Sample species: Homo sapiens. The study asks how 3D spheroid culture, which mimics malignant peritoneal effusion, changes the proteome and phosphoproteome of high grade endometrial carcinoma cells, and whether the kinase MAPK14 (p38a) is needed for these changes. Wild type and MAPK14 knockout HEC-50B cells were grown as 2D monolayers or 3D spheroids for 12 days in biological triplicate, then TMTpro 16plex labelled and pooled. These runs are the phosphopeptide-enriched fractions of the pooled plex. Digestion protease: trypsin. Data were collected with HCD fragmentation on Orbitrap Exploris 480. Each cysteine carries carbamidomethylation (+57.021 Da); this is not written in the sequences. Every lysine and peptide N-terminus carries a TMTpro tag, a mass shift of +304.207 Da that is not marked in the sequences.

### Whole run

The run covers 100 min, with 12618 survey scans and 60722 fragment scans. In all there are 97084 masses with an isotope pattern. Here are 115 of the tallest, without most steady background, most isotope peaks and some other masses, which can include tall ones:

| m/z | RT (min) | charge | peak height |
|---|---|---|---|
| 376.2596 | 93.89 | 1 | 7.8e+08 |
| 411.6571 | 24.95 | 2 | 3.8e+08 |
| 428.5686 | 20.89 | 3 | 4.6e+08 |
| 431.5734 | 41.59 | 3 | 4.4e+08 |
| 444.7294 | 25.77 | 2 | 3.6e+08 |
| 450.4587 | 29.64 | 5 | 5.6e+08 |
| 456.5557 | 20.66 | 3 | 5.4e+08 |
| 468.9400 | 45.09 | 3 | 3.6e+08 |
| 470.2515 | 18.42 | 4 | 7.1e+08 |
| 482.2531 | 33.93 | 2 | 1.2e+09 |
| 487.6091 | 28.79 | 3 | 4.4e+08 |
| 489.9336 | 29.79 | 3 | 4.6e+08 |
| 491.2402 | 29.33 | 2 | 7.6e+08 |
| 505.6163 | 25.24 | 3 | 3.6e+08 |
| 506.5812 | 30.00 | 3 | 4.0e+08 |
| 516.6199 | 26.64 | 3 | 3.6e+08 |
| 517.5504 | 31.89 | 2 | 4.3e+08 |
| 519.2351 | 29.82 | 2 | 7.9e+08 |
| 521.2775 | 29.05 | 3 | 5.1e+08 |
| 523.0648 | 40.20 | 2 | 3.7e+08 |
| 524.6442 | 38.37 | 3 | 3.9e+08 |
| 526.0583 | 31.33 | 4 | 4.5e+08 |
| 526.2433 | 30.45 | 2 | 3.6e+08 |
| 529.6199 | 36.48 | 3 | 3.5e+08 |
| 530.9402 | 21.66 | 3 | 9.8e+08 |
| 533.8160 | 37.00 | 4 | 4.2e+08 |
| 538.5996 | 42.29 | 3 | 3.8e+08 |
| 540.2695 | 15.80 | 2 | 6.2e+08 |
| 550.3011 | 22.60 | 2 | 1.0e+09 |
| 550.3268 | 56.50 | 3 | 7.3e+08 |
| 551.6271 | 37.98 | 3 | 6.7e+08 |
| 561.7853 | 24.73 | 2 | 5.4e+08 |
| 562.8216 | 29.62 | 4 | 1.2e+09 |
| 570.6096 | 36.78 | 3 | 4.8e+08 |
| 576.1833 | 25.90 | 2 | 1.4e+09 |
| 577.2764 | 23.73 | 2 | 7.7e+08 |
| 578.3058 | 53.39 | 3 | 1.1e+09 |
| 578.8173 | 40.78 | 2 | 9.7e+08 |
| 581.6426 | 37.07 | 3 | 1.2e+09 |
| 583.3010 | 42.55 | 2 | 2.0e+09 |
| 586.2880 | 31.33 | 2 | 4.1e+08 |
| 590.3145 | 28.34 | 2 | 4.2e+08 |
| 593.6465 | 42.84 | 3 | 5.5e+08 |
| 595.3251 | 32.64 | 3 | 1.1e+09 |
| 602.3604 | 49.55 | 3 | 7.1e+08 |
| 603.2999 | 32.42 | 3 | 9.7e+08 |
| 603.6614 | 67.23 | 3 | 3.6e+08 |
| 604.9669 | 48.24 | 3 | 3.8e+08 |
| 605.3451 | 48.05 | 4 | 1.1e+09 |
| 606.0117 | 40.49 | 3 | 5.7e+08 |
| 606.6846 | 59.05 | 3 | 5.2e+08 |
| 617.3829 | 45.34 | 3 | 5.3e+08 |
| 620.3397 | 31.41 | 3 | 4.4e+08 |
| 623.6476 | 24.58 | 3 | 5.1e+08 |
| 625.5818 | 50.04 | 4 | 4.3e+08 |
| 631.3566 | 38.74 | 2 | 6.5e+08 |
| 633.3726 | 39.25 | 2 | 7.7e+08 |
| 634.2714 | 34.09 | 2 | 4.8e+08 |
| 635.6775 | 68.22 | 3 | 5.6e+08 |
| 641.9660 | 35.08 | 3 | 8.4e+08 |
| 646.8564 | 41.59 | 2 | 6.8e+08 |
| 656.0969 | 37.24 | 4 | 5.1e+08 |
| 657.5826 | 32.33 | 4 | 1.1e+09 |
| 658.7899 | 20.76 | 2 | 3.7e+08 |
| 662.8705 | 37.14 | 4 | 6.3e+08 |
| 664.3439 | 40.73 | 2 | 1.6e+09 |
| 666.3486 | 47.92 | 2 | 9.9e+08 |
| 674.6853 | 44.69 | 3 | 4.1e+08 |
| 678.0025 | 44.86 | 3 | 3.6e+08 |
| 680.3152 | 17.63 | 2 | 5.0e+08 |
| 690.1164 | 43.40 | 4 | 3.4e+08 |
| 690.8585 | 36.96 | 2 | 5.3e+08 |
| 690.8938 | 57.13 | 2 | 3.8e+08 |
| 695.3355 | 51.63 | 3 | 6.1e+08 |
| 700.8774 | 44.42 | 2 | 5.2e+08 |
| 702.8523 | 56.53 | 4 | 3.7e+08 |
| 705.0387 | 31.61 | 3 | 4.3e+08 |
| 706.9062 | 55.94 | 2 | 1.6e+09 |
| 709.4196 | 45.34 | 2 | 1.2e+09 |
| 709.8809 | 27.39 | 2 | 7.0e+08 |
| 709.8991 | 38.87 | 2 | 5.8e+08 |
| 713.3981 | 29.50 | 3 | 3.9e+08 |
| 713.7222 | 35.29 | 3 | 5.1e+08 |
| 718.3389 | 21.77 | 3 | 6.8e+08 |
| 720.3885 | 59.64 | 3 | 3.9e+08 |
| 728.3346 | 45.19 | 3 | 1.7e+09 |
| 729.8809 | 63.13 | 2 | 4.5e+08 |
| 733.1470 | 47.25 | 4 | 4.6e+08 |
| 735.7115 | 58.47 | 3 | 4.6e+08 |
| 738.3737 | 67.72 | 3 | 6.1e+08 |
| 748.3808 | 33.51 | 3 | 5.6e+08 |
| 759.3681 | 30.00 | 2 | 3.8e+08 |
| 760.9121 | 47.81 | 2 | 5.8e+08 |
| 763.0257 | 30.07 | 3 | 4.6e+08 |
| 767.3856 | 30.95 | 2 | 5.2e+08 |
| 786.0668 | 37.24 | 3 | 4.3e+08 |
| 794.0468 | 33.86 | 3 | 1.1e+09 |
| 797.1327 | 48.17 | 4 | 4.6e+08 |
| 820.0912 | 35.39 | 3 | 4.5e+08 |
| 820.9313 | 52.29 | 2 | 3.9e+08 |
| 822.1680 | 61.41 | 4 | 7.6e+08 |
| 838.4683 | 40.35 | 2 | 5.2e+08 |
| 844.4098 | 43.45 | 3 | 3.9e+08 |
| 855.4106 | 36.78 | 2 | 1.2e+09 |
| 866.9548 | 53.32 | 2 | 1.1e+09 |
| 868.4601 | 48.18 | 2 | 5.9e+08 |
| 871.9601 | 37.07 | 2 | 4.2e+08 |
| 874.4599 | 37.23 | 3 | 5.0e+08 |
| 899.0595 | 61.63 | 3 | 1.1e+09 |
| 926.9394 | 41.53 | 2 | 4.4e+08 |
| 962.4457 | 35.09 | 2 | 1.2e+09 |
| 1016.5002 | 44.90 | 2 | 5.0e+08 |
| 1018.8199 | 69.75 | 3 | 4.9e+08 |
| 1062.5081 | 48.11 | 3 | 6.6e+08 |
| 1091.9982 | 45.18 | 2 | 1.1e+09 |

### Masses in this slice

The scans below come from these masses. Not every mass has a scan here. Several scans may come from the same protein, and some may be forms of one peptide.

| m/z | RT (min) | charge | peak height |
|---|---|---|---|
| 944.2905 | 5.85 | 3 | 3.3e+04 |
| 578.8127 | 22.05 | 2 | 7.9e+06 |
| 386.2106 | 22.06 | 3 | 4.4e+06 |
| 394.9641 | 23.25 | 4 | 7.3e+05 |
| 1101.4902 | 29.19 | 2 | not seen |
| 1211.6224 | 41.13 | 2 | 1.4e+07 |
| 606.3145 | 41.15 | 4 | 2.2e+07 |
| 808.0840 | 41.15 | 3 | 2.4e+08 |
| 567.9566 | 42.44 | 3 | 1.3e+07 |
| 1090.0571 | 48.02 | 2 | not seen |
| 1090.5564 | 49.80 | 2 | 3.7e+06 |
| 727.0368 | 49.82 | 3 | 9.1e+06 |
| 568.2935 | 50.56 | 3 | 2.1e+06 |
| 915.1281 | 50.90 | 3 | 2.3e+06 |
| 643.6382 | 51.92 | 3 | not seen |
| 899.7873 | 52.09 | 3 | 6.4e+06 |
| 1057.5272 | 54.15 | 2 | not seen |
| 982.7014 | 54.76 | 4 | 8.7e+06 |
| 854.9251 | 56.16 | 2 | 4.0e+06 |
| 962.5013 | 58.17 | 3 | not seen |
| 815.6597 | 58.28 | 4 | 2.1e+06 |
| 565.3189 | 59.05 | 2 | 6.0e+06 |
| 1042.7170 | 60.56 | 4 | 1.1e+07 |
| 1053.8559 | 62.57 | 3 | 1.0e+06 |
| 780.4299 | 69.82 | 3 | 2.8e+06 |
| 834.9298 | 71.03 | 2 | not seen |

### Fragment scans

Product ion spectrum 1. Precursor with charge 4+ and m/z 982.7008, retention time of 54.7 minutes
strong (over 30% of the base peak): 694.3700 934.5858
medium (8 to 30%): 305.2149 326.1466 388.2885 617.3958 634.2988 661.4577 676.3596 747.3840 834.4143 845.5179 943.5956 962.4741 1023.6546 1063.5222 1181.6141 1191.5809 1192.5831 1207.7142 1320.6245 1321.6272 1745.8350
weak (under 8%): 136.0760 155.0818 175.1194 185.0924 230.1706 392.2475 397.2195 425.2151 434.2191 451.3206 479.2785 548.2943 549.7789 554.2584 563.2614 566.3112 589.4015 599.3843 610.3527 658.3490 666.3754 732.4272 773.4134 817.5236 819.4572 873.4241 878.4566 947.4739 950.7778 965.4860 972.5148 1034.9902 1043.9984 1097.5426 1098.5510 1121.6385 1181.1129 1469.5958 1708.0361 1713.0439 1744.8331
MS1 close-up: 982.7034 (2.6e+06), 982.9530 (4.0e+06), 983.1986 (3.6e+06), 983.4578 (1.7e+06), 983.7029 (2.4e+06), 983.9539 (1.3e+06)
Fragment annotation: {"y1+ +R": 175.1194, "y3+ +QM": 434.2191, "y4+ +E": 563.2614, "y5+ +A": 634.2988, "y6+ +L": 747.3840, "y7+ +S": 834.4143, "y8+ +Q": 962.4741, "y9+ +T": 1063.5222, "y11+ +GA": 1191.5809, "y12+ +E": 1320.6245, "y17+": 1744.8331, "y20++ +PSK": 1181.1129, "b1+ +S": 392.2475, "b2+ +S": 479.2785, "b3+ +S": 566.3112, "b4+ +Q": 694.3700, "b6+ +PS": 878.4566, "b7+ +S": 965.4860, "b4-H2O+": 676.3596, "b5-H2O+": 773.4134, "b7-H2O+": 947.4739, "b11-H3PO4+": 1469.5958, "a4+": 666.3754, "int(PGGN)": 326.1466, "int(PGGNV)": 425.2151, "int(PGGNVE)": 554.2584, "int(PSK-H2O)": 599.3843, "int(PSK)": 617.3958, "int(DPSK)": 732.4272, "whole tag": 305.2149, "y20++ isotope": 1181.6141, "y11+ isotope": 1192.5831, "y12+ isotope": 1321.6272, "y17+ isotope": 1745.8350}
Plausible peptides:
- SSSQPSSCCS(ph)DPSKPGGNVEGATQSLAEQMR [low]
- SSSQPSS(ph)CCSDPSKPGGNVEGATQSLAEQMR [very low]
The peaks do not settle the modification site.
Source protein: Sequestosome-1 (SQSTM1, Q13501)

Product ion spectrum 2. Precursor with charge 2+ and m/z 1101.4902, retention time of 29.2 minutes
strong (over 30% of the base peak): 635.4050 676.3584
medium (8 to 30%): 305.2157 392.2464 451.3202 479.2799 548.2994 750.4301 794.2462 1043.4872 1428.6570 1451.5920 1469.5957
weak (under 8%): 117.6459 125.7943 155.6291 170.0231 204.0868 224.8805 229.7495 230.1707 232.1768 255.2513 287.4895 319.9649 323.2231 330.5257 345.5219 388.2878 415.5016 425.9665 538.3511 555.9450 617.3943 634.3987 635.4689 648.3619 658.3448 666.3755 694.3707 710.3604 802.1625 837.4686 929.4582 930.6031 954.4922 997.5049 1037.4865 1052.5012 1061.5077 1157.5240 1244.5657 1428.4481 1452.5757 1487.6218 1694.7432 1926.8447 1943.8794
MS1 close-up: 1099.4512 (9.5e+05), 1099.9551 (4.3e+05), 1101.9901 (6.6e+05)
Fragment annotation: {"y1+ +K": 451.3202, "y2+ +S": 538.3511, "y3+ +P": 635.4050, "y4+ +D": 750.4301, "y5+ +S": 837.4686, "y6+ +C": 997.5049, "y7+ +C": 1157.5240, "y8+ +S": 1244.5657, "y10+ +PS": 1428.6570, "b1+ +S": 392.2464, "b2+ +S": 479.2799, "y3-H2O+": 617.3943, "b3-H3PO4+": 548.2994, "b4-H3PO4+": 676.3584, "b11-H3PO4+": 1469.5957, "parent-H3PO4++": 1052.5012, "whole tag": 305.2157}
Plausible peptides:
- SSS(ph)QPSSCCSDPSK [low]
- SSSQPS(ph)SCCSDPSK [low]
- SSSQPSS(ph)CCSDPSK [very low]
The peaks do not settle the modification site.
Source protein: Sequestosome-1 (SQSTM1, Q13501)

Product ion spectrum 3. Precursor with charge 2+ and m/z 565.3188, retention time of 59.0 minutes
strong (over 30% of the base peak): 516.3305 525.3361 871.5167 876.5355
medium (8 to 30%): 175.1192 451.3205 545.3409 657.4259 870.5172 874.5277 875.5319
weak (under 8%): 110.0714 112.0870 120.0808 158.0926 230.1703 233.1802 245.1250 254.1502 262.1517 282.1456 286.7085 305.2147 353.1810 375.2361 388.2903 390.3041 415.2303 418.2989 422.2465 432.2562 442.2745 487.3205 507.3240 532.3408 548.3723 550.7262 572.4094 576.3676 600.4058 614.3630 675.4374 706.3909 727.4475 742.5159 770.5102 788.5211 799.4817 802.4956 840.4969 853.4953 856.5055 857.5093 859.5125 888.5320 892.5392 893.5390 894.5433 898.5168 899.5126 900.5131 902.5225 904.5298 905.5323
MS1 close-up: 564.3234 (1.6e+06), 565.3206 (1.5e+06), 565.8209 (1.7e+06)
Fragment annotation: {"y1+ +R": 175.1192, "y2+ +S": 262.1517, "y3+ +L": 375.2361, "y4+ +G": 432.2562, "y5+ +L": 545.3409, "b1+ +L": 418.2989, "y1-NH3+": 158.0926, "y2-NH3+": 245.1250, "y4-NH3+": 415.2303, "y6-H3PO4+": 614.3630, "b2-H3PO4+": 487.3205, "b3-H3PO4+": 600.4058, "b4-H3PO4+": 657.4259, "b5-H3PO4+": 770.5102, "a1+": 390.3041, "parent-H3PO4++": 516.3305, "immonium R-NH3": 112.0870, "whole tag": 305.2147}
Plausible peptides:
- LS(ph)LGLSR [fairly high]
- IS(ph)LGISR [very low]
Leucine and isoleucine cannot be told apart here.
Source protein: PDZ and LIM domain protein 7 (PDLIM7, Q9NR12) (or a close relative)

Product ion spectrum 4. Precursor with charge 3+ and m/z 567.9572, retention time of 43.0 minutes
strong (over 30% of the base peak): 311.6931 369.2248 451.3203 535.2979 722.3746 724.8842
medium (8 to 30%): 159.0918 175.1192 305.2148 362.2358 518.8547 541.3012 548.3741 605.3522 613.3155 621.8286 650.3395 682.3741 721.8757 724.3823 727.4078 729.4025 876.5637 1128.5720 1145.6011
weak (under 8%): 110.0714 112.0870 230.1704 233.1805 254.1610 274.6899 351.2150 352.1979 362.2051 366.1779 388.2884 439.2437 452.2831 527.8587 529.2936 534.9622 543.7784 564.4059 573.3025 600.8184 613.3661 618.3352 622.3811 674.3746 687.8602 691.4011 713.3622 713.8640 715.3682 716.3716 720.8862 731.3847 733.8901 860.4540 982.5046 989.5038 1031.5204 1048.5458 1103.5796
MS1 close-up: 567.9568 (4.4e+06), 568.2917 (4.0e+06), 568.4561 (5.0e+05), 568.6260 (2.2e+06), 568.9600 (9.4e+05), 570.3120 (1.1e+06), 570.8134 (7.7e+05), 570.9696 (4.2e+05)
Fragment annotation: {"y1+ +R": 175.1192, "y3+ +PP": 369.2248, "y5+ +PR": 622.3811, "y5++": 311.6931, "b1+ +G": 362.2358, "b4+ +PPG": 613.3661, "b5+ +N": 727.4078, "y2-H2O+": 254.1610, "y3-H2O+": 351.2150, "y3-NH3+": 352.1979, "y5-NH3+": 605.3522, "y6-H3PO4+": 691.4011, "y7-H3PO4++": 439.2437, "y9-H3PO4+": 1048.5458, "y10-H3PO4+": 1145.6011, "y10-H3PO4++": 573.3025, "y11-H3PO4++": 621.8286, "b7-H3PO4+": 982.5046, "b9-H3PO4++": 618.3352, "parent-H3PO4+++": 535.2979, "int(PPGN)": 366.1779, "immonium R-NH3": 112.0870, "immonium W": 159.0918, "whole tag": 305.2148}
Plausible peptides:
- GPPGNWS(ph)PRPPR [high]
Source protein: Sequestosome-1 (SQSTM1, Q13501)

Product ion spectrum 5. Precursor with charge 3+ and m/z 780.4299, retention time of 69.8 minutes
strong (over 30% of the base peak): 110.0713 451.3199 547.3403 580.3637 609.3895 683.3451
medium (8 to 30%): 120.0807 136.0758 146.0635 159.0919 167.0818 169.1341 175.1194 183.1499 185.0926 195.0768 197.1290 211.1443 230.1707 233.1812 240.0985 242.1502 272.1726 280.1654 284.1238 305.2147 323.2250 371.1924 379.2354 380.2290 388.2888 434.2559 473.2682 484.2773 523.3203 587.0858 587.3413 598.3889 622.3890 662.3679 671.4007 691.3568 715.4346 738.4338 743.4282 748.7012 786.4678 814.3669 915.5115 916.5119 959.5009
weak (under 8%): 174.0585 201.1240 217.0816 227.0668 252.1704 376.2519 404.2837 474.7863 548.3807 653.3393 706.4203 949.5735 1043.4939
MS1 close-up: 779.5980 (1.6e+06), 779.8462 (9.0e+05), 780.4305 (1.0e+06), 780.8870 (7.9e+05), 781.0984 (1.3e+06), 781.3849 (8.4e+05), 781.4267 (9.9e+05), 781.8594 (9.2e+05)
Fragment annotation: {"y1+ +K": 451.3199, "y3+ +GT": 609.3895, "y4+ +E": 738.4338, "y6++ +PL": 474.7863, "b1+ +E": 434.2559, "b2+ +L": 547.3403, "b4+ +PA": 715.4346, "b5+ +A": 786.4678, "b6+ +E": 915.5115, "whole tag": 305.2147}
Plausible peptides:
- ELPAAEPVLS(ph)PLEGTK [high]
Source protein: Polymerase delta-interacting protein 3 (POLDIP3, Q9BY77)

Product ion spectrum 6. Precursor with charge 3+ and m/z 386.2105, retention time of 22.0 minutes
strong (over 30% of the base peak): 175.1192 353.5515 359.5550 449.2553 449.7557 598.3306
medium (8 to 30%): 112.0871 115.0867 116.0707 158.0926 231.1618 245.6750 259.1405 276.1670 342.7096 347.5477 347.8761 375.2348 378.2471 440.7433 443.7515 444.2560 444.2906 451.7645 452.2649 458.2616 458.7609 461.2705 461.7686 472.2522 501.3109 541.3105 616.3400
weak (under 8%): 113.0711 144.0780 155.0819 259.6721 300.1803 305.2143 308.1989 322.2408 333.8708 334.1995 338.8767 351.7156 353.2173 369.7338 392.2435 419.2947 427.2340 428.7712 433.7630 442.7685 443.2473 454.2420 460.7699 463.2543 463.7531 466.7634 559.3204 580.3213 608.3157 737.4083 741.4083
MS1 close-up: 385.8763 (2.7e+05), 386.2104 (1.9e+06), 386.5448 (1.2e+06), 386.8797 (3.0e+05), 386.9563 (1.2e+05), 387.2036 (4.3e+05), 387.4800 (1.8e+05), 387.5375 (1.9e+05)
Fragment annotation: {"y1+ +R": 175.1192, "y2+ +T": 276.1670, "y3+ +V": 375.2348, "b1++ +R": 231.1618, "b2++ +G": 259.6721, "b3++ +P": 308.1989, "y1-NH3+": 158.0926, "y2-NH3+": 259.1405, "y4-H3PO4+": 444.2560, "y5-H3PO4+": 541.3105, "y6-H3PO4+": 598.3306, "b2-NH3+": 501.3109, "b4-H3PO4++": 342.7096, "b5-H3PO4++": 392.2435, "b6-H3PO4++": 442.7685, "parent-H3PO4+++": 353.5515, "immonium R-NH3": 112.0871, "whole tag": 305.2143}
Plausible peptides:
- RGPS(ph)VTR [high]
Source protein: Chloride channel protein 2 (CLCN2, P51788)

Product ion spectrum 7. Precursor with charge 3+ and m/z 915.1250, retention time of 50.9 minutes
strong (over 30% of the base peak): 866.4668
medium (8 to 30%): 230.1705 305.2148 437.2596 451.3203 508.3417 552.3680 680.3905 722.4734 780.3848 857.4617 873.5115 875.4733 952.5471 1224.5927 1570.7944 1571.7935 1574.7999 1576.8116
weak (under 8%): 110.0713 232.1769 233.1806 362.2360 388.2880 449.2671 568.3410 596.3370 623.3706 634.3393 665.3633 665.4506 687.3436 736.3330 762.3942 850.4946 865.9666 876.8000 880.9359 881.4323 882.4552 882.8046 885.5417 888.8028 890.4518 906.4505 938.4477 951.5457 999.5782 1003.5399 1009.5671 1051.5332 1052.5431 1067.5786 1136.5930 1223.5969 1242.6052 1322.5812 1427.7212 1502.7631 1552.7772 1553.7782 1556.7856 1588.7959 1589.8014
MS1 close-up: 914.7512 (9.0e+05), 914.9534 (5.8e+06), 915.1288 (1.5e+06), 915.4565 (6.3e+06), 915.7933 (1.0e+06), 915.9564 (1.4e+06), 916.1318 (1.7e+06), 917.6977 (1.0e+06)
Fragment annotation: {"y1+ +K": 451.3203, "y2+ +T": 552.3680, "y3+ +I": 665.4506, "y4+ +G": 722.4734, "y5+ +Y": 885.5417, "y6+ +N": 999.5782, "b9++": 736.3330, "b5-H3PO4+": 873.5115, "b5-H3PO4++": 437.2596, "b9-H3PO4++": 687.3436, "b13-H3PO4++": 880.9359, "whole tag": 305.2148, "b13-H3PO4++ isotope": 881.4323}
Plausible peptides:
- LERTS(ph)PCQDSSVNYGITK [medium]
- LERT(ph)SPCQDSSVNYGITK [very low]
The peaks do not settle the modification site.
Source protein: ALX homeobox protein 1 (ALX1, Q15699)

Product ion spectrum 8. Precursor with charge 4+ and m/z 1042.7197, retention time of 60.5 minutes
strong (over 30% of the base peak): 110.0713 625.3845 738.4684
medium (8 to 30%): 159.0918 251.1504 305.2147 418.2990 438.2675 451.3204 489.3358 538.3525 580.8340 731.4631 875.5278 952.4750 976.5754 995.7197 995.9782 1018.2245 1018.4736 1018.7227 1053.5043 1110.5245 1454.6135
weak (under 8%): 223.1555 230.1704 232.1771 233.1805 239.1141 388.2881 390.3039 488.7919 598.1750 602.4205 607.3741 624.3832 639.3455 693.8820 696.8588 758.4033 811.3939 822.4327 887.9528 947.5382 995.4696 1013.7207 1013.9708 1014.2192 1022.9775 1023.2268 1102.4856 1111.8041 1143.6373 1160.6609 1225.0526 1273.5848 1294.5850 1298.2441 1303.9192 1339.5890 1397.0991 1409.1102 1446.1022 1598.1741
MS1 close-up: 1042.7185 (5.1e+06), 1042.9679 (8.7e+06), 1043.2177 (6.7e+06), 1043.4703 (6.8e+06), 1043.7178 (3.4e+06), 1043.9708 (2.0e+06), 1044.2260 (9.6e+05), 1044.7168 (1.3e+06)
Fragment annotation: {"y1+ +K": 451.3204, "y2+ +S": 538.3525, "y3+ +S": 625.3845, "y4+ +L": 738.4684, "y5+ +H": 875.5278, "y5++": 438.2675, "y6+ +T": 976.5754, "y6++": 488.7919, "y8++ +DW": 639.3455, "y9++ +D": 696.8588, "y12++ +GGD": 811.3939, "b1+ +I": 418.2990, "b2+ +A": 489.3358, "b3+ +L": 602.4205, "b4+ +E": 731.4631, "b6+ +SE": 947.5382, "b8+ +GR": 1160.6609, "b8++": 580.8340, "b10++ +PE": 693.8820, "b11++ +E": 758.4033, "b12++ +Q": 822.4327, "b13++ +M": 887.9528, "b14++ +E": 952.4750, "b16++ +SD": 1053.5043, "b17++ +N": 1110.5245, "y3-H2O+": 607.3741, "b8-NH3+": 1143.6373, "b19-H3PO4++": 1225.0526, "b22-H3PO4++": 1339.5890, "b23-H3PO4++": 1397.0991, "b24-H3PO4++": 1454.6135, "b26-H3PO4++": 1598.1741, "a1+": 390.3039, "parent-H3PO4++++": 1018.2245, "int(HL-CO)": 223.1555, "int(TH)": 239.1141, "int(HL)": 251.1504, "immonium H": 110.0713, "immonium W": 159.0918, "whole tag": 305.2147, "parent-H3PO4++++ isotope": 1018.4736, "parent-H3PO4++++ 2nd isotope": 1018.7227}
Plausible peptides:
- IALESEGRPEEQMESDNCS(ph)GGDDDWTHLSSK [high]
Source protein: Sequestosome-1 (SQSTM1, Q13501)

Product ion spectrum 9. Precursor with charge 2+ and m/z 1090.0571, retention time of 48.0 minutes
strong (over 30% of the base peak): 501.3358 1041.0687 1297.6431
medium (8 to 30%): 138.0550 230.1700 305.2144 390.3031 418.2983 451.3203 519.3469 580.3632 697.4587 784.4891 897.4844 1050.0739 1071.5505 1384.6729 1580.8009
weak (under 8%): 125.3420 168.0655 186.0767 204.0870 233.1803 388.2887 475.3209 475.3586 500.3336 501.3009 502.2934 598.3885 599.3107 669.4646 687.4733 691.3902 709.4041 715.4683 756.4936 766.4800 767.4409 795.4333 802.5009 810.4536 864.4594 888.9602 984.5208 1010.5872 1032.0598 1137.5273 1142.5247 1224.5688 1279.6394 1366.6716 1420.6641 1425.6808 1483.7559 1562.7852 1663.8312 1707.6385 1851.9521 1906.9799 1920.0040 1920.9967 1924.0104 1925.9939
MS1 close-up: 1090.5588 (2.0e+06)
Fragment annotation: {"y1+ +K": 451.3203, "y2+ +E": 580.3632, "y3+ +E": 709.4041, "y4+ +T": 810.4536, "y5+ +S": 897.4844, "y6+ +S": 984.5208, "y7+ +S": 1071.5505, "y9+ +PE": 1297.6431, "y10+ +S": 1384.6729, "y11+ +V": 1483.7559, "y12+ +P": 1580.8009, "b1+ +L": 418.2983, "b2+ +T(ph)": 599.3107, "b4+ +PV": 795.4333, "y3-H2O+": 691.3902, "y9-H2O+": 1279.6394, "y10-H2O+": 1366.6716, "y12-H2O+": 1562.7852, "y13-H3PO4+": 1663.8312, "b2-H3PO4+": 501.3358, "b3-H3PO4+": 598.3885, "b4-H3PO4+": 697.4587, "b5-H3PO4+": 784.4891, "b5-H2O+": 864.4594, "b7-H3PO4+": 1010.5872, "a1+": 390.3031, "a4+": 767.4409, "parent-H3PO4++": 1041.0687, "whole tag": 305.2144}
Plausible peptides:
- LT(ph)PVSPESSSTEEK [high]
Source protein: Sequestosome-1 (SQSTM1, Q13501)

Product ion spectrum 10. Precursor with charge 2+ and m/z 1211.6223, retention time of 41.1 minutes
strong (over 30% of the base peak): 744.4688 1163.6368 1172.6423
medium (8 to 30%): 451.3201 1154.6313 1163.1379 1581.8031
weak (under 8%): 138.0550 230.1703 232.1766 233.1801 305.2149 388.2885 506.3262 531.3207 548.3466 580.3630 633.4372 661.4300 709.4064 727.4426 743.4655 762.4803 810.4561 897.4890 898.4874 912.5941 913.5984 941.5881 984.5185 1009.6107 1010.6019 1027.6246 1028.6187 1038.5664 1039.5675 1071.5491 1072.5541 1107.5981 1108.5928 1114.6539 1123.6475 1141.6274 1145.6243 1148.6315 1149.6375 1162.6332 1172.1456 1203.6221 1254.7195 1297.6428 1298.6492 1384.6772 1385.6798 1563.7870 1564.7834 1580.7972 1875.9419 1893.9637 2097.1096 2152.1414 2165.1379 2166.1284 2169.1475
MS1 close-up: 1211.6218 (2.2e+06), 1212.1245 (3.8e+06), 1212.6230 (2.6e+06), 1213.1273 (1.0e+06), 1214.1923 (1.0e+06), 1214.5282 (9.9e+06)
Against scan 9, the neutral mass is about 243.13 Da heavier. Recurring here: scan 9's y3+, y4+, y5+, y6+, y7+, y9+, y10+ and y12+. Shifted by that mass: that scan's b1+ to 661.4300 (b3+ here), b4+ to 1038.5664 (b6+ here).
Fragment annotation: {"y1+ +K": 451.3201, "y2+ +E": 580.3630, "y3+ +E": 709.4064, "y4+ +T": 810.4561, "y5+ +S": 897.4890, "y6+ +S": 984.5185, "y7+ +S": 1071.5491, "y9+ +PE": 1297.6428, "y10+ +S": 1384.6772, "y12+ +PV": 1580.7972, "b2+ +SR": 548.3466, "b3+ +L": 661.4300, "b6+ +T(ph)PV": 1038.5664, "b2-NH3+": 531.3207, "b4-H3PO4+": 744.4688, "b7-H3PO4+": 1027.6246, "b7-H2O+": 1107.5981, "a3+": 633.4372, "parent-H3PO4++": 1162.6332, "whole tag": 305.2149, "y5+ isotope": 898.4874, "b6+ isotope": 1039.5675, "y7+ isotope": 1072.5541}
Plausible peptides:
- SRLT(ph)PVSPESSSTEEK [high]
Source protein: Sequestosome-1 (SQSTM1, Q13501)

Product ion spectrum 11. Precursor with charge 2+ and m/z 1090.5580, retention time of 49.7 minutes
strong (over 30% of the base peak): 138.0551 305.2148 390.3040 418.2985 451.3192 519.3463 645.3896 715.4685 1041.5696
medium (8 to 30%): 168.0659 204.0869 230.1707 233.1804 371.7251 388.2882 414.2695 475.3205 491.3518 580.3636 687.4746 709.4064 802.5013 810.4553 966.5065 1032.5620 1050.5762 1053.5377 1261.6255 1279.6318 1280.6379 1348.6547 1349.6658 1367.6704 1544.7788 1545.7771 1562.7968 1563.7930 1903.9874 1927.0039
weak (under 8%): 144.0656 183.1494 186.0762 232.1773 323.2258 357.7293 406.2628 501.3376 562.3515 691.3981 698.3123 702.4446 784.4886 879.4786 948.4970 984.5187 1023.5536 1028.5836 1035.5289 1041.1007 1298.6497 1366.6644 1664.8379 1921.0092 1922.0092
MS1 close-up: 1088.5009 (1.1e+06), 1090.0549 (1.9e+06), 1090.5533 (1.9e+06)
Fragment annotation: {"y1+ +K": 451.3192, "y2+ +E": 580.3636, "y3+ +E": 709.4064, "y4+ +T": 810.4553, "y6+ +SS": 984.5187, "b1+ +L": 418.2985, "b2+ +T": 519.3463, "b4+ +PV": 715.4685, "b5+ +S": 802.5013, "y2-H2O+": 562.3515, "y3-H2O+": 691.3981, "y5-H2O+": 879.4786, "y6-H2O+": 966.5065, "y7-H3PO4+": 1053.5377, "y9-H3PO4+": 1279.6318, "y10-H3PO4+": 1366.6644, "y12-H3PO4+": 1562.7968, "b2-H2O+": 501.3376, "b5-H2O+": 784.4886, "a1+": 390.3040, "a2+": 491.3518, "a4+": 687.4746, "whole tag": 305.2148, "y9-H3PO4+ isotope": 1280.6379, "y10-H3PO4+ isotope": 1367.6704, "y12-H3PO4+ isotope": 1563.7930}
Plausible peptides:
- LTPVSPES(ph)SSTEEK at M+1 [low]
- LTPVSPESSS(ph)TEEK at M+1 [very low]
- LTPVSPESS(ph)STEEK at M+1 [very low]
The peaks do not settle the modification site.
Source protein: Sequestosome-1 (SQSTM1, Q13501)

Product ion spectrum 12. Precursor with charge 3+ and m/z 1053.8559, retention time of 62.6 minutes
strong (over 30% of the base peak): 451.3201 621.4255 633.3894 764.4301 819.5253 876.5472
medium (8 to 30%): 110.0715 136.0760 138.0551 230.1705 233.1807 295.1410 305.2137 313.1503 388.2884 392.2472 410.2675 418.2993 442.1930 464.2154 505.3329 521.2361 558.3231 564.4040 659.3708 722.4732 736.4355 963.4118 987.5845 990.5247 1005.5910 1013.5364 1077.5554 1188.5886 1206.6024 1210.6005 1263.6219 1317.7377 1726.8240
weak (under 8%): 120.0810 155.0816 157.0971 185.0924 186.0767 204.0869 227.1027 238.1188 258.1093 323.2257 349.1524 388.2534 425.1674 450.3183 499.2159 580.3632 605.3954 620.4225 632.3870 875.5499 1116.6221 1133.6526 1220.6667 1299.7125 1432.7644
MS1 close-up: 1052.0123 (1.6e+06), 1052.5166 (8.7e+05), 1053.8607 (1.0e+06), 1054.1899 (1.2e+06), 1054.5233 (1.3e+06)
Fragment annotation: {"y1+ +K": 451.3201, "y2+ +L": 564.4040, "y3+ +G": 621.4255, "y4+ +T": 722.4732, "y5+ +P": 819.5253, "y5++": 410.2675, "y6+ +G": 876.5472, "y7+ +E": 1005.5910, "y8+ +Q": 1133.6526, "y10+ +PS": 1317.7377, "y10++": 659.3708, "y11+ +D": 1432.7644, "b1+ +S": 392.2472, "b2+ +L": 505.3329, "b3+ +Q": 633.3894, "b4+ +M": 764.4301, "b6+ +PE": 990.5247, "b7+ +S": 1077.5554, "b8+ +E": 1206.6024, "b9+ +G": 1263.6219, "y7-H2O+": 987.5845, "y8-NH3+": 1116.6221, "y8-H2O++": 558.3231, "y10-H2O+": 1299.7125, "b8-H2O+": 1188.5886, "a3+": 605.3954, "a4+": 736.4355, "int(GP)": 155.0816, "int(PS-CO)": 157.0971, "int(PS)": 185.0924, "int(PE)": 227.1027, "int(QE)": 258.1093, "int(PSQ-H2O)": 295.1410, "int(PSQ)": 313.1503, "int(PSQE)": 442.1930, "int(PSQEG)": 499.2159, "whole tag": 305.2137}
Plausible peptides:
- SLQMPESEGPS(ph)SLDPSQEGPTGLK [low]
- SLQMPESEGPSS(ph)LDPSQEGPTGLK [low]
The peaks do not settle the modification site.
Source protein: Sequestosome-1 (SQSTM1, Q13501)

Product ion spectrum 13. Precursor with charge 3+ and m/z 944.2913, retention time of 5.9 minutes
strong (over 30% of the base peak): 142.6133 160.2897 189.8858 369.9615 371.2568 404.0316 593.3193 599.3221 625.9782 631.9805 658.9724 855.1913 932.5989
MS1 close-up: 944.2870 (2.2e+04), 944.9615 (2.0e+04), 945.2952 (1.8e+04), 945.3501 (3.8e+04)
Fragment annotation: no assignments
Plausible peptides: no confident match

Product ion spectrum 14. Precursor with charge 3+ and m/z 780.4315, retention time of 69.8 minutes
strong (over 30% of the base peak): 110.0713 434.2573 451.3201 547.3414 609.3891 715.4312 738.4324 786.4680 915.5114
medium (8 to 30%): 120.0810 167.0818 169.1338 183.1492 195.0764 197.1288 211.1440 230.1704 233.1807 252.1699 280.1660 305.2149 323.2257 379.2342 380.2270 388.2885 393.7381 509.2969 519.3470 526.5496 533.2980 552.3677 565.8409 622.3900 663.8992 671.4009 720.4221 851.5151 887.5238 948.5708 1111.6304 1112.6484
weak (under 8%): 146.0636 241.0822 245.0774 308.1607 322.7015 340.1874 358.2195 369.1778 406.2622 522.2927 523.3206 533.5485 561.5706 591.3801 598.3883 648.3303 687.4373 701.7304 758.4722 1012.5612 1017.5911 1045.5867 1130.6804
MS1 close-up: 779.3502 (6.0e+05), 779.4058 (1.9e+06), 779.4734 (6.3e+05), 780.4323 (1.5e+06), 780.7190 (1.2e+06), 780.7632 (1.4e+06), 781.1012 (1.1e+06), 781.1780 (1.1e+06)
Same precursor as scan 5 and at about the same time. Shared peaks include scan 5's b1+, b2+, b4+, b5+, b6+, y1+, y3+ and y4+.
Fragment annotation: {"y1+ +K": 451.3201, "y2+ +T": 552.3677, "y3+ +G": 609.3891, "y4+ +E": 738.4324, "y5+ +L": 851.5151, "y6+ +P": 948.5708, "b1+ +E": 434.2573, "b2+ +L": 547.3414, "b4+ +PA": 715.4312, "b5+ +A": 786.4680, "b6+ +E": 915.5114, "b7+ +P": 1012.5612, "b8+ +V": 1111.6304, "y3-H2O+": 591.3801, "y4-H2O+": 720.4221, "y7-H3PO4+": 1017.5911, "y7-H3PO4++": 509.2969, "y8-H3PO4+": 1130.6804, "y8-H3PO4++": 565.8409, "y10-H3PO4++": 663.8992, "a1+": 406.2622, "a2+": 519.3470, "a4+": 687.4373, "a5+": 758.4722, "int(PV-CO)": 169.1338, "int(LP-CO)": 183.1492, "int(PV)": 197.1288, "int(LP)": 211.1440, "int(PLE)": 340.1874, "int(PAAE)": 369.1778, "whole tag": 305.2149}
Plausible peptides:
- ELPAAEPVLS(ph)PLEGTK [high]
Source protein: Polymerase delta-interacting protein 3 (POLDIP3, Q9BY77)

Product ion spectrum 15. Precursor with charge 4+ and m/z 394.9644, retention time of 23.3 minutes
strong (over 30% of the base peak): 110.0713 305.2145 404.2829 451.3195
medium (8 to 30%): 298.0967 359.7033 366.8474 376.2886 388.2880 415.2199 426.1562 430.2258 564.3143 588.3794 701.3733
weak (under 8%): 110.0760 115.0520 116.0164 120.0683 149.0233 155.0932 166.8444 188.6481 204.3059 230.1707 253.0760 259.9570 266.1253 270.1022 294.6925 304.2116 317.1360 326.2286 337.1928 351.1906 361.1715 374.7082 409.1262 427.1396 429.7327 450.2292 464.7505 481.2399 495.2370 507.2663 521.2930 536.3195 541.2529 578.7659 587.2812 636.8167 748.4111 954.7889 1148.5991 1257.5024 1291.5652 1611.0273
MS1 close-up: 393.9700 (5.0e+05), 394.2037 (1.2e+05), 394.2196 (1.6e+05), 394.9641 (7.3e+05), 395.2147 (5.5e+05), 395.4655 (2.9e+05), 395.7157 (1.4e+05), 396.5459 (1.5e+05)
Fragment annotation: {"y1+ +K": 451.3195, "y2+ +H": 588.3794, "y2++": 294.6925, "y3+ +C": 748.4111, "y3++": 374.7082, "y5++ +HQ": 507.2663, "y6++ +C": 587.2812, "b1+ +V": 404.2829, "b2+ +C": 564.3143, "b3+ +H": 701.3733, "b3++": 351.1906, "b4++ +Q": 415.2199, "b5++ +C": 495.2370, "y4-NH3++": 430.2258, "y6-NH3++": 578.7659, "a1+": 376.2886, "a2+": 536.3195, "int(HQ)": 266.1253, "int(CH-CO)": 270.1022, "int(CH)": 298.0967, "int(CHQ)": 426.1562, "immonium H": 110.0713, "whole tag": 305.2145}
Plausible peptides:
- VCHQCHK [high]
Source protein: PDZ and LIM domain protein 7 (PDLIM7, Q9NR12)

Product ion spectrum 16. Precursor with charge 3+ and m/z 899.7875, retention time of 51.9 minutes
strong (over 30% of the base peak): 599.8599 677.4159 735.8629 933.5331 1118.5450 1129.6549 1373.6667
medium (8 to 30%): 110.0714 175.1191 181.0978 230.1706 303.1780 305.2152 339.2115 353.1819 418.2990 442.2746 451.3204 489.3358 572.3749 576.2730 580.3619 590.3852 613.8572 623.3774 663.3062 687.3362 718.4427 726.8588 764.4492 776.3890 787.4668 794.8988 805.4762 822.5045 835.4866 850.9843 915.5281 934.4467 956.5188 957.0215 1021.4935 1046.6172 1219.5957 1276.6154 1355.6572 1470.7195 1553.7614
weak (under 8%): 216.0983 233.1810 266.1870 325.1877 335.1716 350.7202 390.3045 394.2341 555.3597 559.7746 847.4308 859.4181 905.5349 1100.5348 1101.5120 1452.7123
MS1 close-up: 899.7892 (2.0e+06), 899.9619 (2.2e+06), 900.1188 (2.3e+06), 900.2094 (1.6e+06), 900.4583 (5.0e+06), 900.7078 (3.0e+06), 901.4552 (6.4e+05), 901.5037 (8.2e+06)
Fragment annotation: {"y1+ +R": 175.1191, "y2+ +Q": 303.1780, "y5+ +SGE": 576.2730, "y6+ +S": 663.3062, "y7+ +L": 776.3890, "y8+ +A": 847.4308, "y10+ +SS": 1021.4935, "y11+ +P": 1118.5450, "y11++": 559.7746, "y12+ +T": 1219.5957, "y13+ +G": 1276.6154, "y14+ +P": 1373.6667, "y14++": 687.3362, "y15+ +P": 1470.7195, "y15++": 735.8629, "b1+ +I": 418.2990, "b2+ +A": 489.3358, "b3+ +T": 590.3852, "b4+ +Q": 718.4427, "b5+ +S": 805.4762, "b6+ +Q": 933.5331, "b7+ +I": 1046.6172, "y11-H2O+": 1100.5348, "y11-NH3+": 1101.5120, "y14-H2O+": 1355.6572, "y15-H2O+": 1452.7123, "y15-H2O++": 726.8588, "y16-H3PO4+": 1553.7614, "b3-H2O+": 572.3749, "b5-H2O+": 787.4668, "b6-H2O+": 915.5281, "b8-H3PO4+": 1129.6549, "a1+": 390.3045, "a6+": 905.5349, "int(QS)": 216.0983, "int(PPGT)": 353.1819, "whole tag": 305.2152}
Plausible peptides:
- IATQSQIT(ph)PPGTPSSALSSGEQR [high]
Source protein: Spindle and centriole-associated protein 1 (SPICE1, Q8N0Z3)

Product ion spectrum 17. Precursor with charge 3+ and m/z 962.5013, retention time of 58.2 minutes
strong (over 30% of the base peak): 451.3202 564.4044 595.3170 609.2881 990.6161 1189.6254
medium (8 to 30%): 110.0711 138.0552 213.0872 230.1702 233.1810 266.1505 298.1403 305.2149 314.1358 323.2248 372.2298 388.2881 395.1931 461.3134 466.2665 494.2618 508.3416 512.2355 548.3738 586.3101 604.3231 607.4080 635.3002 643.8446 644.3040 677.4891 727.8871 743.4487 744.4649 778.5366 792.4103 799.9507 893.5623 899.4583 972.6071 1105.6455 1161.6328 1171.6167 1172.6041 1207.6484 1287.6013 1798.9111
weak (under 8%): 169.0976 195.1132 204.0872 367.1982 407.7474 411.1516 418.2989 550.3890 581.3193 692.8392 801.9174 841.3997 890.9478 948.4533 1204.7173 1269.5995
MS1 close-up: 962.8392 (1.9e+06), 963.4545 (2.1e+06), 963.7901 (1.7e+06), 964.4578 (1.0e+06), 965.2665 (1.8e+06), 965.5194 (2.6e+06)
Fragment annotation: {"y1+ +K": 451.3202, "y2+ +L": 564.4044, "y3+ +I": 677.4891, "y4+ +T": 778.5366, "y5+ +D": 893.5623, "y6+ +P": 990.6161, "y7+ +D": 1105.6455, "y8+ +V": 1204.7173, "y12++": 799.9507, "b1+ +R": 461.3134, "b9+": 1287.6013, "b9++": 644.3040, "b10++ +P": 692.8392, "b13++ +PAE": 841.3997, "b15++ +VD": 948.4533, "y6-H2O+": 972.6071, "b4-H3PO4+": 743.4487, "b4-H3PO4++": 372.2298, "b5-H3PO4++": 407.7474, "b9-H3PO4+": 1189.6254, "b9-H2O+": 1269.5995, "b9-H3PO4++": 595.3170, "b9-H2O++": 635.3002, "b10-H3PO4++": 643.8446, "b12-H3PO4++": 727.8871, "b13-H3PO4++": 792.4103, "b15-H3PO4++": 899.4583, "int(PA)": 169.0976, "int(PP)": 195.1132, "int(DP)": 213.0872, "int(PPA)": 266.1505, "int(PAE)": 298.1403, "int(PDT)": 314.1358, "int(PPAE)": 395.1931, "int(PPAEV)": 494.2618, "int(PAEVD)": 512.2355, "int(PPAEVD)": 609.2881, "whole tag": 305.2149}
Plausible peptides:
- RVNS(ph)ASSSNPPAEVDPDTILK [high]
Source protein: Polymerase delta-interacting protein 3 (POLDIP3, Q9BY77)

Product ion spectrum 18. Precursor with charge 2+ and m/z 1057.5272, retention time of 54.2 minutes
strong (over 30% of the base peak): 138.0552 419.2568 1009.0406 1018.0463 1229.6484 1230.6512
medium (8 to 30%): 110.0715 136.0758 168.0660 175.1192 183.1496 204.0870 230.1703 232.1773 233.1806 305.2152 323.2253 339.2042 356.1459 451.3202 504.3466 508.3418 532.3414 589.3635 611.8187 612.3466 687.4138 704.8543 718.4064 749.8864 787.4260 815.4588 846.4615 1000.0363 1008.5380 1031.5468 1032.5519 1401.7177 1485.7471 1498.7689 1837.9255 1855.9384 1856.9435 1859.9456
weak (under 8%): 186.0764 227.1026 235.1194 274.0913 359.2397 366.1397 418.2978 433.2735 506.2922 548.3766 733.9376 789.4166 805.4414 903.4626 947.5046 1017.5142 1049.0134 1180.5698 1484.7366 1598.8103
Fragment annotation: {"y1+ +R": 175.1192, "y3+ +AL": 359.2397, "y7+": 687.4138, "y11+": 1031.5468, "y13+ +PT": 1229.6484, "b1+ +N": 419.2568, "b2+ +L": 532.3414, "b3+ +G": 589.3635, "b4+ +E": 718.4064, "y16-H3PO4+": 1484.7366, "b5-H3PO4+": 787.4260, "a2+": 504.3466, "parent-H3PO4++": 1008.5380, "parent-NH3++": 1049.0134, "whole tag": 305.2152, "y11+ isotope": 1032.5519, "y13+ isotope": 1230.6512}
Plausible peptides:
- NLGES(ph)PTGSAESAGIALR [high]
Source protein: Chloride channel protein 2 (CLCN2, P51788)

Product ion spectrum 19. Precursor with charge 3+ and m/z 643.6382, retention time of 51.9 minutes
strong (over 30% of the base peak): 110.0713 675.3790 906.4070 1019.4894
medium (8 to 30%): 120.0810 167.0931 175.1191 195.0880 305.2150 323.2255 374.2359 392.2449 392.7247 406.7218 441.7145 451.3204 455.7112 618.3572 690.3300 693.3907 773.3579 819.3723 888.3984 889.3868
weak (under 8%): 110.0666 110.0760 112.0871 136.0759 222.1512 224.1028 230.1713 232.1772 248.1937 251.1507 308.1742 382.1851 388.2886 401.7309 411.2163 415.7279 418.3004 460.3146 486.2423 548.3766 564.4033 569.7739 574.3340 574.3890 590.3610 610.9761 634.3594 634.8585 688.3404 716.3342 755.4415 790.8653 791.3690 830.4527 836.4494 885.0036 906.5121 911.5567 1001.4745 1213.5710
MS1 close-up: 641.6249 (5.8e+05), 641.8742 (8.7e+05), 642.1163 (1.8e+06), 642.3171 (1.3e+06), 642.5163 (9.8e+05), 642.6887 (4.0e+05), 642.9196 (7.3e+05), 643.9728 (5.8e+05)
Fragment annotation: {"y1+ +R": 175.1191, "y4+ +SHS": 486.2423, "y6+ +GF": 690.3300, "y7+ +E": 819.3723, "y8+ +S": 906.4070, "y9+ +L": 1019.4894, "y11+ +GH": 1213.5710, "b3+ +S(ph)PF": 716.3342, "b4+ +G": 773.3579, "b5++ +H": 455.7112, "y3-NH3+": 382.1851, "y8-H2O+": 888.3984, "y8-NH3+": 889.3868, "y9-H2O+": 1001.4745, "y10-H2O++": 569.7739, "b3-H3PO4+": 618.3572, "b4-H3PO4+": 675.3790, "b5-H3PO4++": 406.7218, "a3+": 688.3404, "parent-H3PO4+++": 610.9761, "int(GH-CO)": 167.0931, "int(GH)": 195.0880, "int(HL)": 251.1507, "int(GHL)": 308.1742, "immonium H": 110.0713, "immonium R-NH3": 112.0871, "immonium F": 120.0810, "whole tag": 305.2150}
Plausible peptides:
- S(ph)PFGHLSEGFSHSR [high]
Source protein: Sequestosome-1 (SQSTM1, Q13501)

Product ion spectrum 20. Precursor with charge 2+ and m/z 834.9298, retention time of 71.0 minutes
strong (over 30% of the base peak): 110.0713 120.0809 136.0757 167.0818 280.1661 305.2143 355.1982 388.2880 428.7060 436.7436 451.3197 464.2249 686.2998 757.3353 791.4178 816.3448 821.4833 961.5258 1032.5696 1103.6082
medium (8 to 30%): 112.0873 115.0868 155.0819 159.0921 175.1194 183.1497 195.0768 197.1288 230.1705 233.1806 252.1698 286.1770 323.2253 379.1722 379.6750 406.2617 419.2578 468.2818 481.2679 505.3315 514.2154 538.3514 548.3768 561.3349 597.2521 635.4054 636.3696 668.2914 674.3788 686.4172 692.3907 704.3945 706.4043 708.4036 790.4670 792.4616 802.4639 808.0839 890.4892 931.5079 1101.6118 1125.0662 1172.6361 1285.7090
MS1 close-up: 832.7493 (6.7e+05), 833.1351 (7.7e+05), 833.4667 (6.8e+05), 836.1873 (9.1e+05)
Fragment annotation: {"y3+ +PLG": 286.1770, "b1+ +N": 419.2578, "b4+ +VGE": 704.3945, "b5+ +S": 791.4178, "b6+ +V": 890.4892, "b7+ +A": 961.5258, "b8+ +A": 1032.5696, "b9+ +A": 1103.6082, "y4-H3PO4+": 355.1982, "y5-H3PO4+": 468.2818, "b11-H3PO4+": 1285.7090, "whole tag": 305.2143}
Plausible peptides:
- NVGESVAAALS(ph)PLG [high]
Source protein: Sequestosome-1 (SQSTM1, Q13501)

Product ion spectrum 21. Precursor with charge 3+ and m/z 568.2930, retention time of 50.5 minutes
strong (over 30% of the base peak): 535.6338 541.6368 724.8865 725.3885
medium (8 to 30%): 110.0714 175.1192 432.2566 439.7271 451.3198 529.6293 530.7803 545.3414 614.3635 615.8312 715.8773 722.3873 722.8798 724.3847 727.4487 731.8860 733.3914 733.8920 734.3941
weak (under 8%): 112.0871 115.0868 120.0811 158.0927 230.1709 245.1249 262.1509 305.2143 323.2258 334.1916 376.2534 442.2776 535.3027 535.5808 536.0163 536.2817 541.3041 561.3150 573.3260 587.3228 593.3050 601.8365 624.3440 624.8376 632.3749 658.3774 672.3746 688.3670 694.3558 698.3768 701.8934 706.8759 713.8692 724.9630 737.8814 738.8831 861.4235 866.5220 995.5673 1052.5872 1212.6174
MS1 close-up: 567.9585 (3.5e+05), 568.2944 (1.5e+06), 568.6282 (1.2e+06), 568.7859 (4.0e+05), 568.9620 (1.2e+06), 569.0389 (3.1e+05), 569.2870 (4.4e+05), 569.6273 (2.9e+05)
Relative to scan 3, this peptide measures about 573.23 Da heavier. Recurring here: that scan's y1+, y2+, y4+ and y5+.
Fragment annotation: {"y1+ +R": 175.1192, "y2+ +S": 262.1509, "y4+ +GL": 432.2566, "y5+ +L": 545.3414, "b1+ +A": 376.2534, "b2+ +C": 536.2817, "b3+ +G": 593.3050, "b5++ +ER": 439.7271, "y1-NH3+": 158.0927, "y2-NH3+": 245.1249, "y6-H3PO4+": 614.3635, "y7-H3PO4+": 727.4487, "y8-H3PO4++": 442.2776, "b5-NH3+": 861.4235, "b7-H3PO4++": 530.7803, "b8-H3PO4++": 587.3228, "b9-H3PO4++": 615.8312, "b10-H3PO4++": 672.3746, "parent-H3PO4+++": 535.6338, "immonium R-NH3": 112.0871, "whole tag": 305.2143}
Plausible peptides:
- ACGERLS(ph)LGLSR [high]
Source protein: PDZ and LIM domain protein 7 (PDLIM7, Q9NR12)

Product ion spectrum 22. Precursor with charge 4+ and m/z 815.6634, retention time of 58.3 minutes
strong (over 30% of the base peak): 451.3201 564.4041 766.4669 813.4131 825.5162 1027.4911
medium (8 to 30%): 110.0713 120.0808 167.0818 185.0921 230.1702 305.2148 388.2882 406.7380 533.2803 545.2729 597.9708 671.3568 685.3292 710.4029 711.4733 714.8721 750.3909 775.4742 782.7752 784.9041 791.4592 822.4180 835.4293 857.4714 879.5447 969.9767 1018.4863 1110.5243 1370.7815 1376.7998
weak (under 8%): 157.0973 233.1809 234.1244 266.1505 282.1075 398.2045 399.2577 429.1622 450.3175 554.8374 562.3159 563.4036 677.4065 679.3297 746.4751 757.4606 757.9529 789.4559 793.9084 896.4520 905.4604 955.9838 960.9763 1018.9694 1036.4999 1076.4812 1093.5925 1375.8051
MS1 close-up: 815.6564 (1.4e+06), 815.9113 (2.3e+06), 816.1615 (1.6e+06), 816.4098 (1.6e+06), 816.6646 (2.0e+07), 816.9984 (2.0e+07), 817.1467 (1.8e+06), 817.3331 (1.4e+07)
Fragment annotation: {"y1+ +K": 451.3201, "y2+ +L": 564.4041, "y3+ +F": 711.4733, "y4+ +N": 825.5162, "y7++ +PSV": 554.8374, "y18++": 1110.5243, "b3+ +AGE": 562.3159, "b5+ +AR": 789.4559, "b11++": 671.3568, "b12++ +S": 714.8721, "b13++ +A": 750.3909, "b18++": 1018.9694, "b19++ +D": 1076.4812, "b14-H3PO4++": 784.9041, "b15-H3PO4++": 813.4131, "b17-H3PO4++": 905.4604, "b18-H3PO4++": 969.9767, "b19-H3PO4++": 1027.4911, "int(PS-CO)": 157.0973, "int(PS-H2O)": 167.0818, "int(PS)": 185.0921, "int(PSVN)": 398.2045, "int(PSED)": 429.1622, "int(PSVNF)": 545.2729, "immonium F": 120.0808, "whole tag": 305.2148}
Plausible peptides:
- AGEARPGPTAESAS(ph)GPSEDPSVNFLK [medium]
- AGEARPGPTAESASGPS(ph)EDPSVNFLK [very low]
The peaks do not settle the modification site.
Source protein: Sequestosome-1 (SQSTM1, Q13501)

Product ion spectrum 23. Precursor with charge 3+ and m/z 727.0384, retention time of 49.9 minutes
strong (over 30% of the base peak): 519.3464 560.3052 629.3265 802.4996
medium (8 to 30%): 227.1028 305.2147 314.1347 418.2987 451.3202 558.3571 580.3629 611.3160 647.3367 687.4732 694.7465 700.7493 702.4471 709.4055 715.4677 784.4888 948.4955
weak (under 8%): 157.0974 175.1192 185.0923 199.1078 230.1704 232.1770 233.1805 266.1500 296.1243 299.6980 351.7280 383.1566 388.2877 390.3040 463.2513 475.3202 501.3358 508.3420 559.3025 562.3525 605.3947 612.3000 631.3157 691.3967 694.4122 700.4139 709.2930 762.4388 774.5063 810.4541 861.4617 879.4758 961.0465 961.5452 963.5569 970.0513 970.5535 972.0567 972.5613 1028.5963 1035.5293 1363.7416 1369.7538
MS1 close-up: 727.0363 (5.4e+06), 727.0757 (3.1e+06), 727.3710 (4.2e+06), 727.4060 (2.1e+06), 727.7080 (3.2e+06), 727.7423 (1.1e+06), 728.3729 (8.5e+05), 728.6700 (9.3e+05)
Fragment annotation: {"y1+ +K": 451.3202, "y2+ +E": 580.3629, "y3+ +E": 709.4055, "y4+ +T": 810.4541, "b1+ +L": 418.2987, "b2+ +T": 519.3464, "b4+ +PV": 715.4677, "b5+ +S": 802.4996, "b7+ +PE": 1028.5963, "y2-H2O+": 562.3525, "y3-H2O+": 691.3967, "y5-H2O+": 879.4758, "b2-H2O+": 501.3358, "b5-H2O+": 784.4888, "a1+": 390.3040, "a4+": 687.4732, "a5+": 774.5063, "int(SPE-H2O)": 296.1243, "int(SPE)": 314.1347, "whole tag": 305.2147}
Plausible peptides:
- LTPVSPES(ph)SSTEEK [low]
- LTPVSPESS(ph)STEEK [very low]
- LTPVSPESSS(ph)TEEK [very low]
The peaks do not settle the modification site.
Source protein: Sequestosome-1 (SQSTM1, Q13501)

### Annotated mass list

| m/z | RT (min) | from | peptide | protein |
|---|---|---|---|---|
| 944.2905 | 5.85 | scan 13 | unlabelled | - |
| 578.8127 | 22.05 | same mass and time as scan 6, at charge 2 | RGPS(ph)VTR | CLCN2 |
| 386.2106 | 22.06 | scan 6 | RGPS(ph)VTR | CLCN2 |
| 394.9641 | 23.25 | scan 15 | VCHQCHK | PDLIM7 |
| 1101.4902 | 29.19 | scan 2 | SSS(ph)QPSSCCSDPSK (site uncertain) | SQSTM1 |
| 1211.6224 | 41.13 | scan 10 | SRLT(ph)PVSPESSSTEEK | SQSTM1 |
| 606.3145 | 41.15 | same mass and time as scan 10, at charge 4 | SRLT(ph)PVSPESSSTEEK | SQSTM1 |
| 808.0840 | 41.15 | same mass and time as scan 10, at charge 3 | SRLT(ph)PVSPESSSTEEK | SQSTM1 |
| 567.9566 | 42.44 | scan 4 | GPPGNWS(ph)PRPPR | SQSTM1 |
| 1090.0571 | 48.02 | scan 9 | LT(ph)PVSPESSSTEEK | SQSTM1 |
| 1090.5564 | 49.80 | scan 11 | LTPVSPES(ph)SSTEEK at M+1 (site uncertain) | SQSTM1 |
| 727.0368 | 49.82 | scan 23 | LTPVSPES(ph)SSTEEK (site uncertain) | SQSTM1 |
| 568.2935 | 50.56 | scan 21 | ACGERLS(ph)LGLSR | PDLIM7 |
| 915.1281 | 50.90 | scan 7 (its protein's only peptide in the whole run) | LERTS(ph)PCQDSSVNYGITK (site uncertain) | ALX1 (rests on one peptide) |
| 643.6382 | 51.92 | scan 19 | S(ph)PFGHLSEGFSHSR | SQSTM1 |
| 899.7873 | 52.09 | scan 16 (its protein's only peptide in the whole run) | IATQSQIT(ph)PPGTPSSALSSGEQR | SPICE1 (rests on one peptide) |
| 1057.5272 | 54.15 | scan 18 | NLGES(ph)PTGSAESAGIALR | CLCN2 |
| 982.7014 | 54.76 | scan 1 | SSSQPSSCCS(ph)DPSKPGGNVEGATQSLAEQMR (site uncertain) | SQSTM1 |
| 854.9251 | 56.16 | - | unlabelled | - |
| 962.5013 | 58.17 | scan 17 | RVNS(ph)ASSSNPPAEVDPDTILK | POLDIP3 |
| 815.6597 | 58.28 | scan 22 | AGEARPGPTAESAS(ph)GPSEDPSVNFLK (site uncertain) | SQSTM1 |
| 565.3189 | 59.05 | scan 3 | LS(ph)LGLSR | PDLIM7 (or a close relative) |
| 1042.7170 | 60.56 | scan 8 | IALESEGRPEEQMESDNCS(ph)GGDDDWTHLSSK | SQSTM1 |
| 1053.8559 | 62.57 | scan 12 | SLQMPESEGPS(ph)SLDPSQEGPTGLK (site uncertain) | SQSTM1 |
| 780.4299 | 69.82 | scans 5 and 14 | ELPAAEPVLS(ph)PLEGTK | POLDIP3 |
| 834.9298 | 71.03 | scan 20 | NVGESVAAALS(ph)PLG | SQSTM1 |

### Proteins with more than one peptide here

- Scans 1, 2, 4, 8, 9, 10, 11, 12, 19, 20, 22 and 23: 10 peptides of Sequestosome-1 (SQSTM1, Q13501). These scans cover residues 170-183, 201-252, 266-312, 314-344 and 355-378 of its 440 residues.
- Scans 3, 15 and 21: 3 peptides of PDZ and LIM domain protein 7 (PDLIM7, Q9NR12). These scans cover residues 72-83 and 281-287 of its 457 residues. 1 of the peptides could also come from a close relative.
- Scans 5, 14 and 17: 2 peptides of Polymerase delta-interacting protein 3 (POLDIP3, Q9BY77). These scans cover residues 266-281 and 380-400 of its 421 residues.
- Scans 6 and 18: 2 peptides of Chloride channel protein 2 (CLCN2, P51788). These scans cover residues 701-725 of its 898 residues.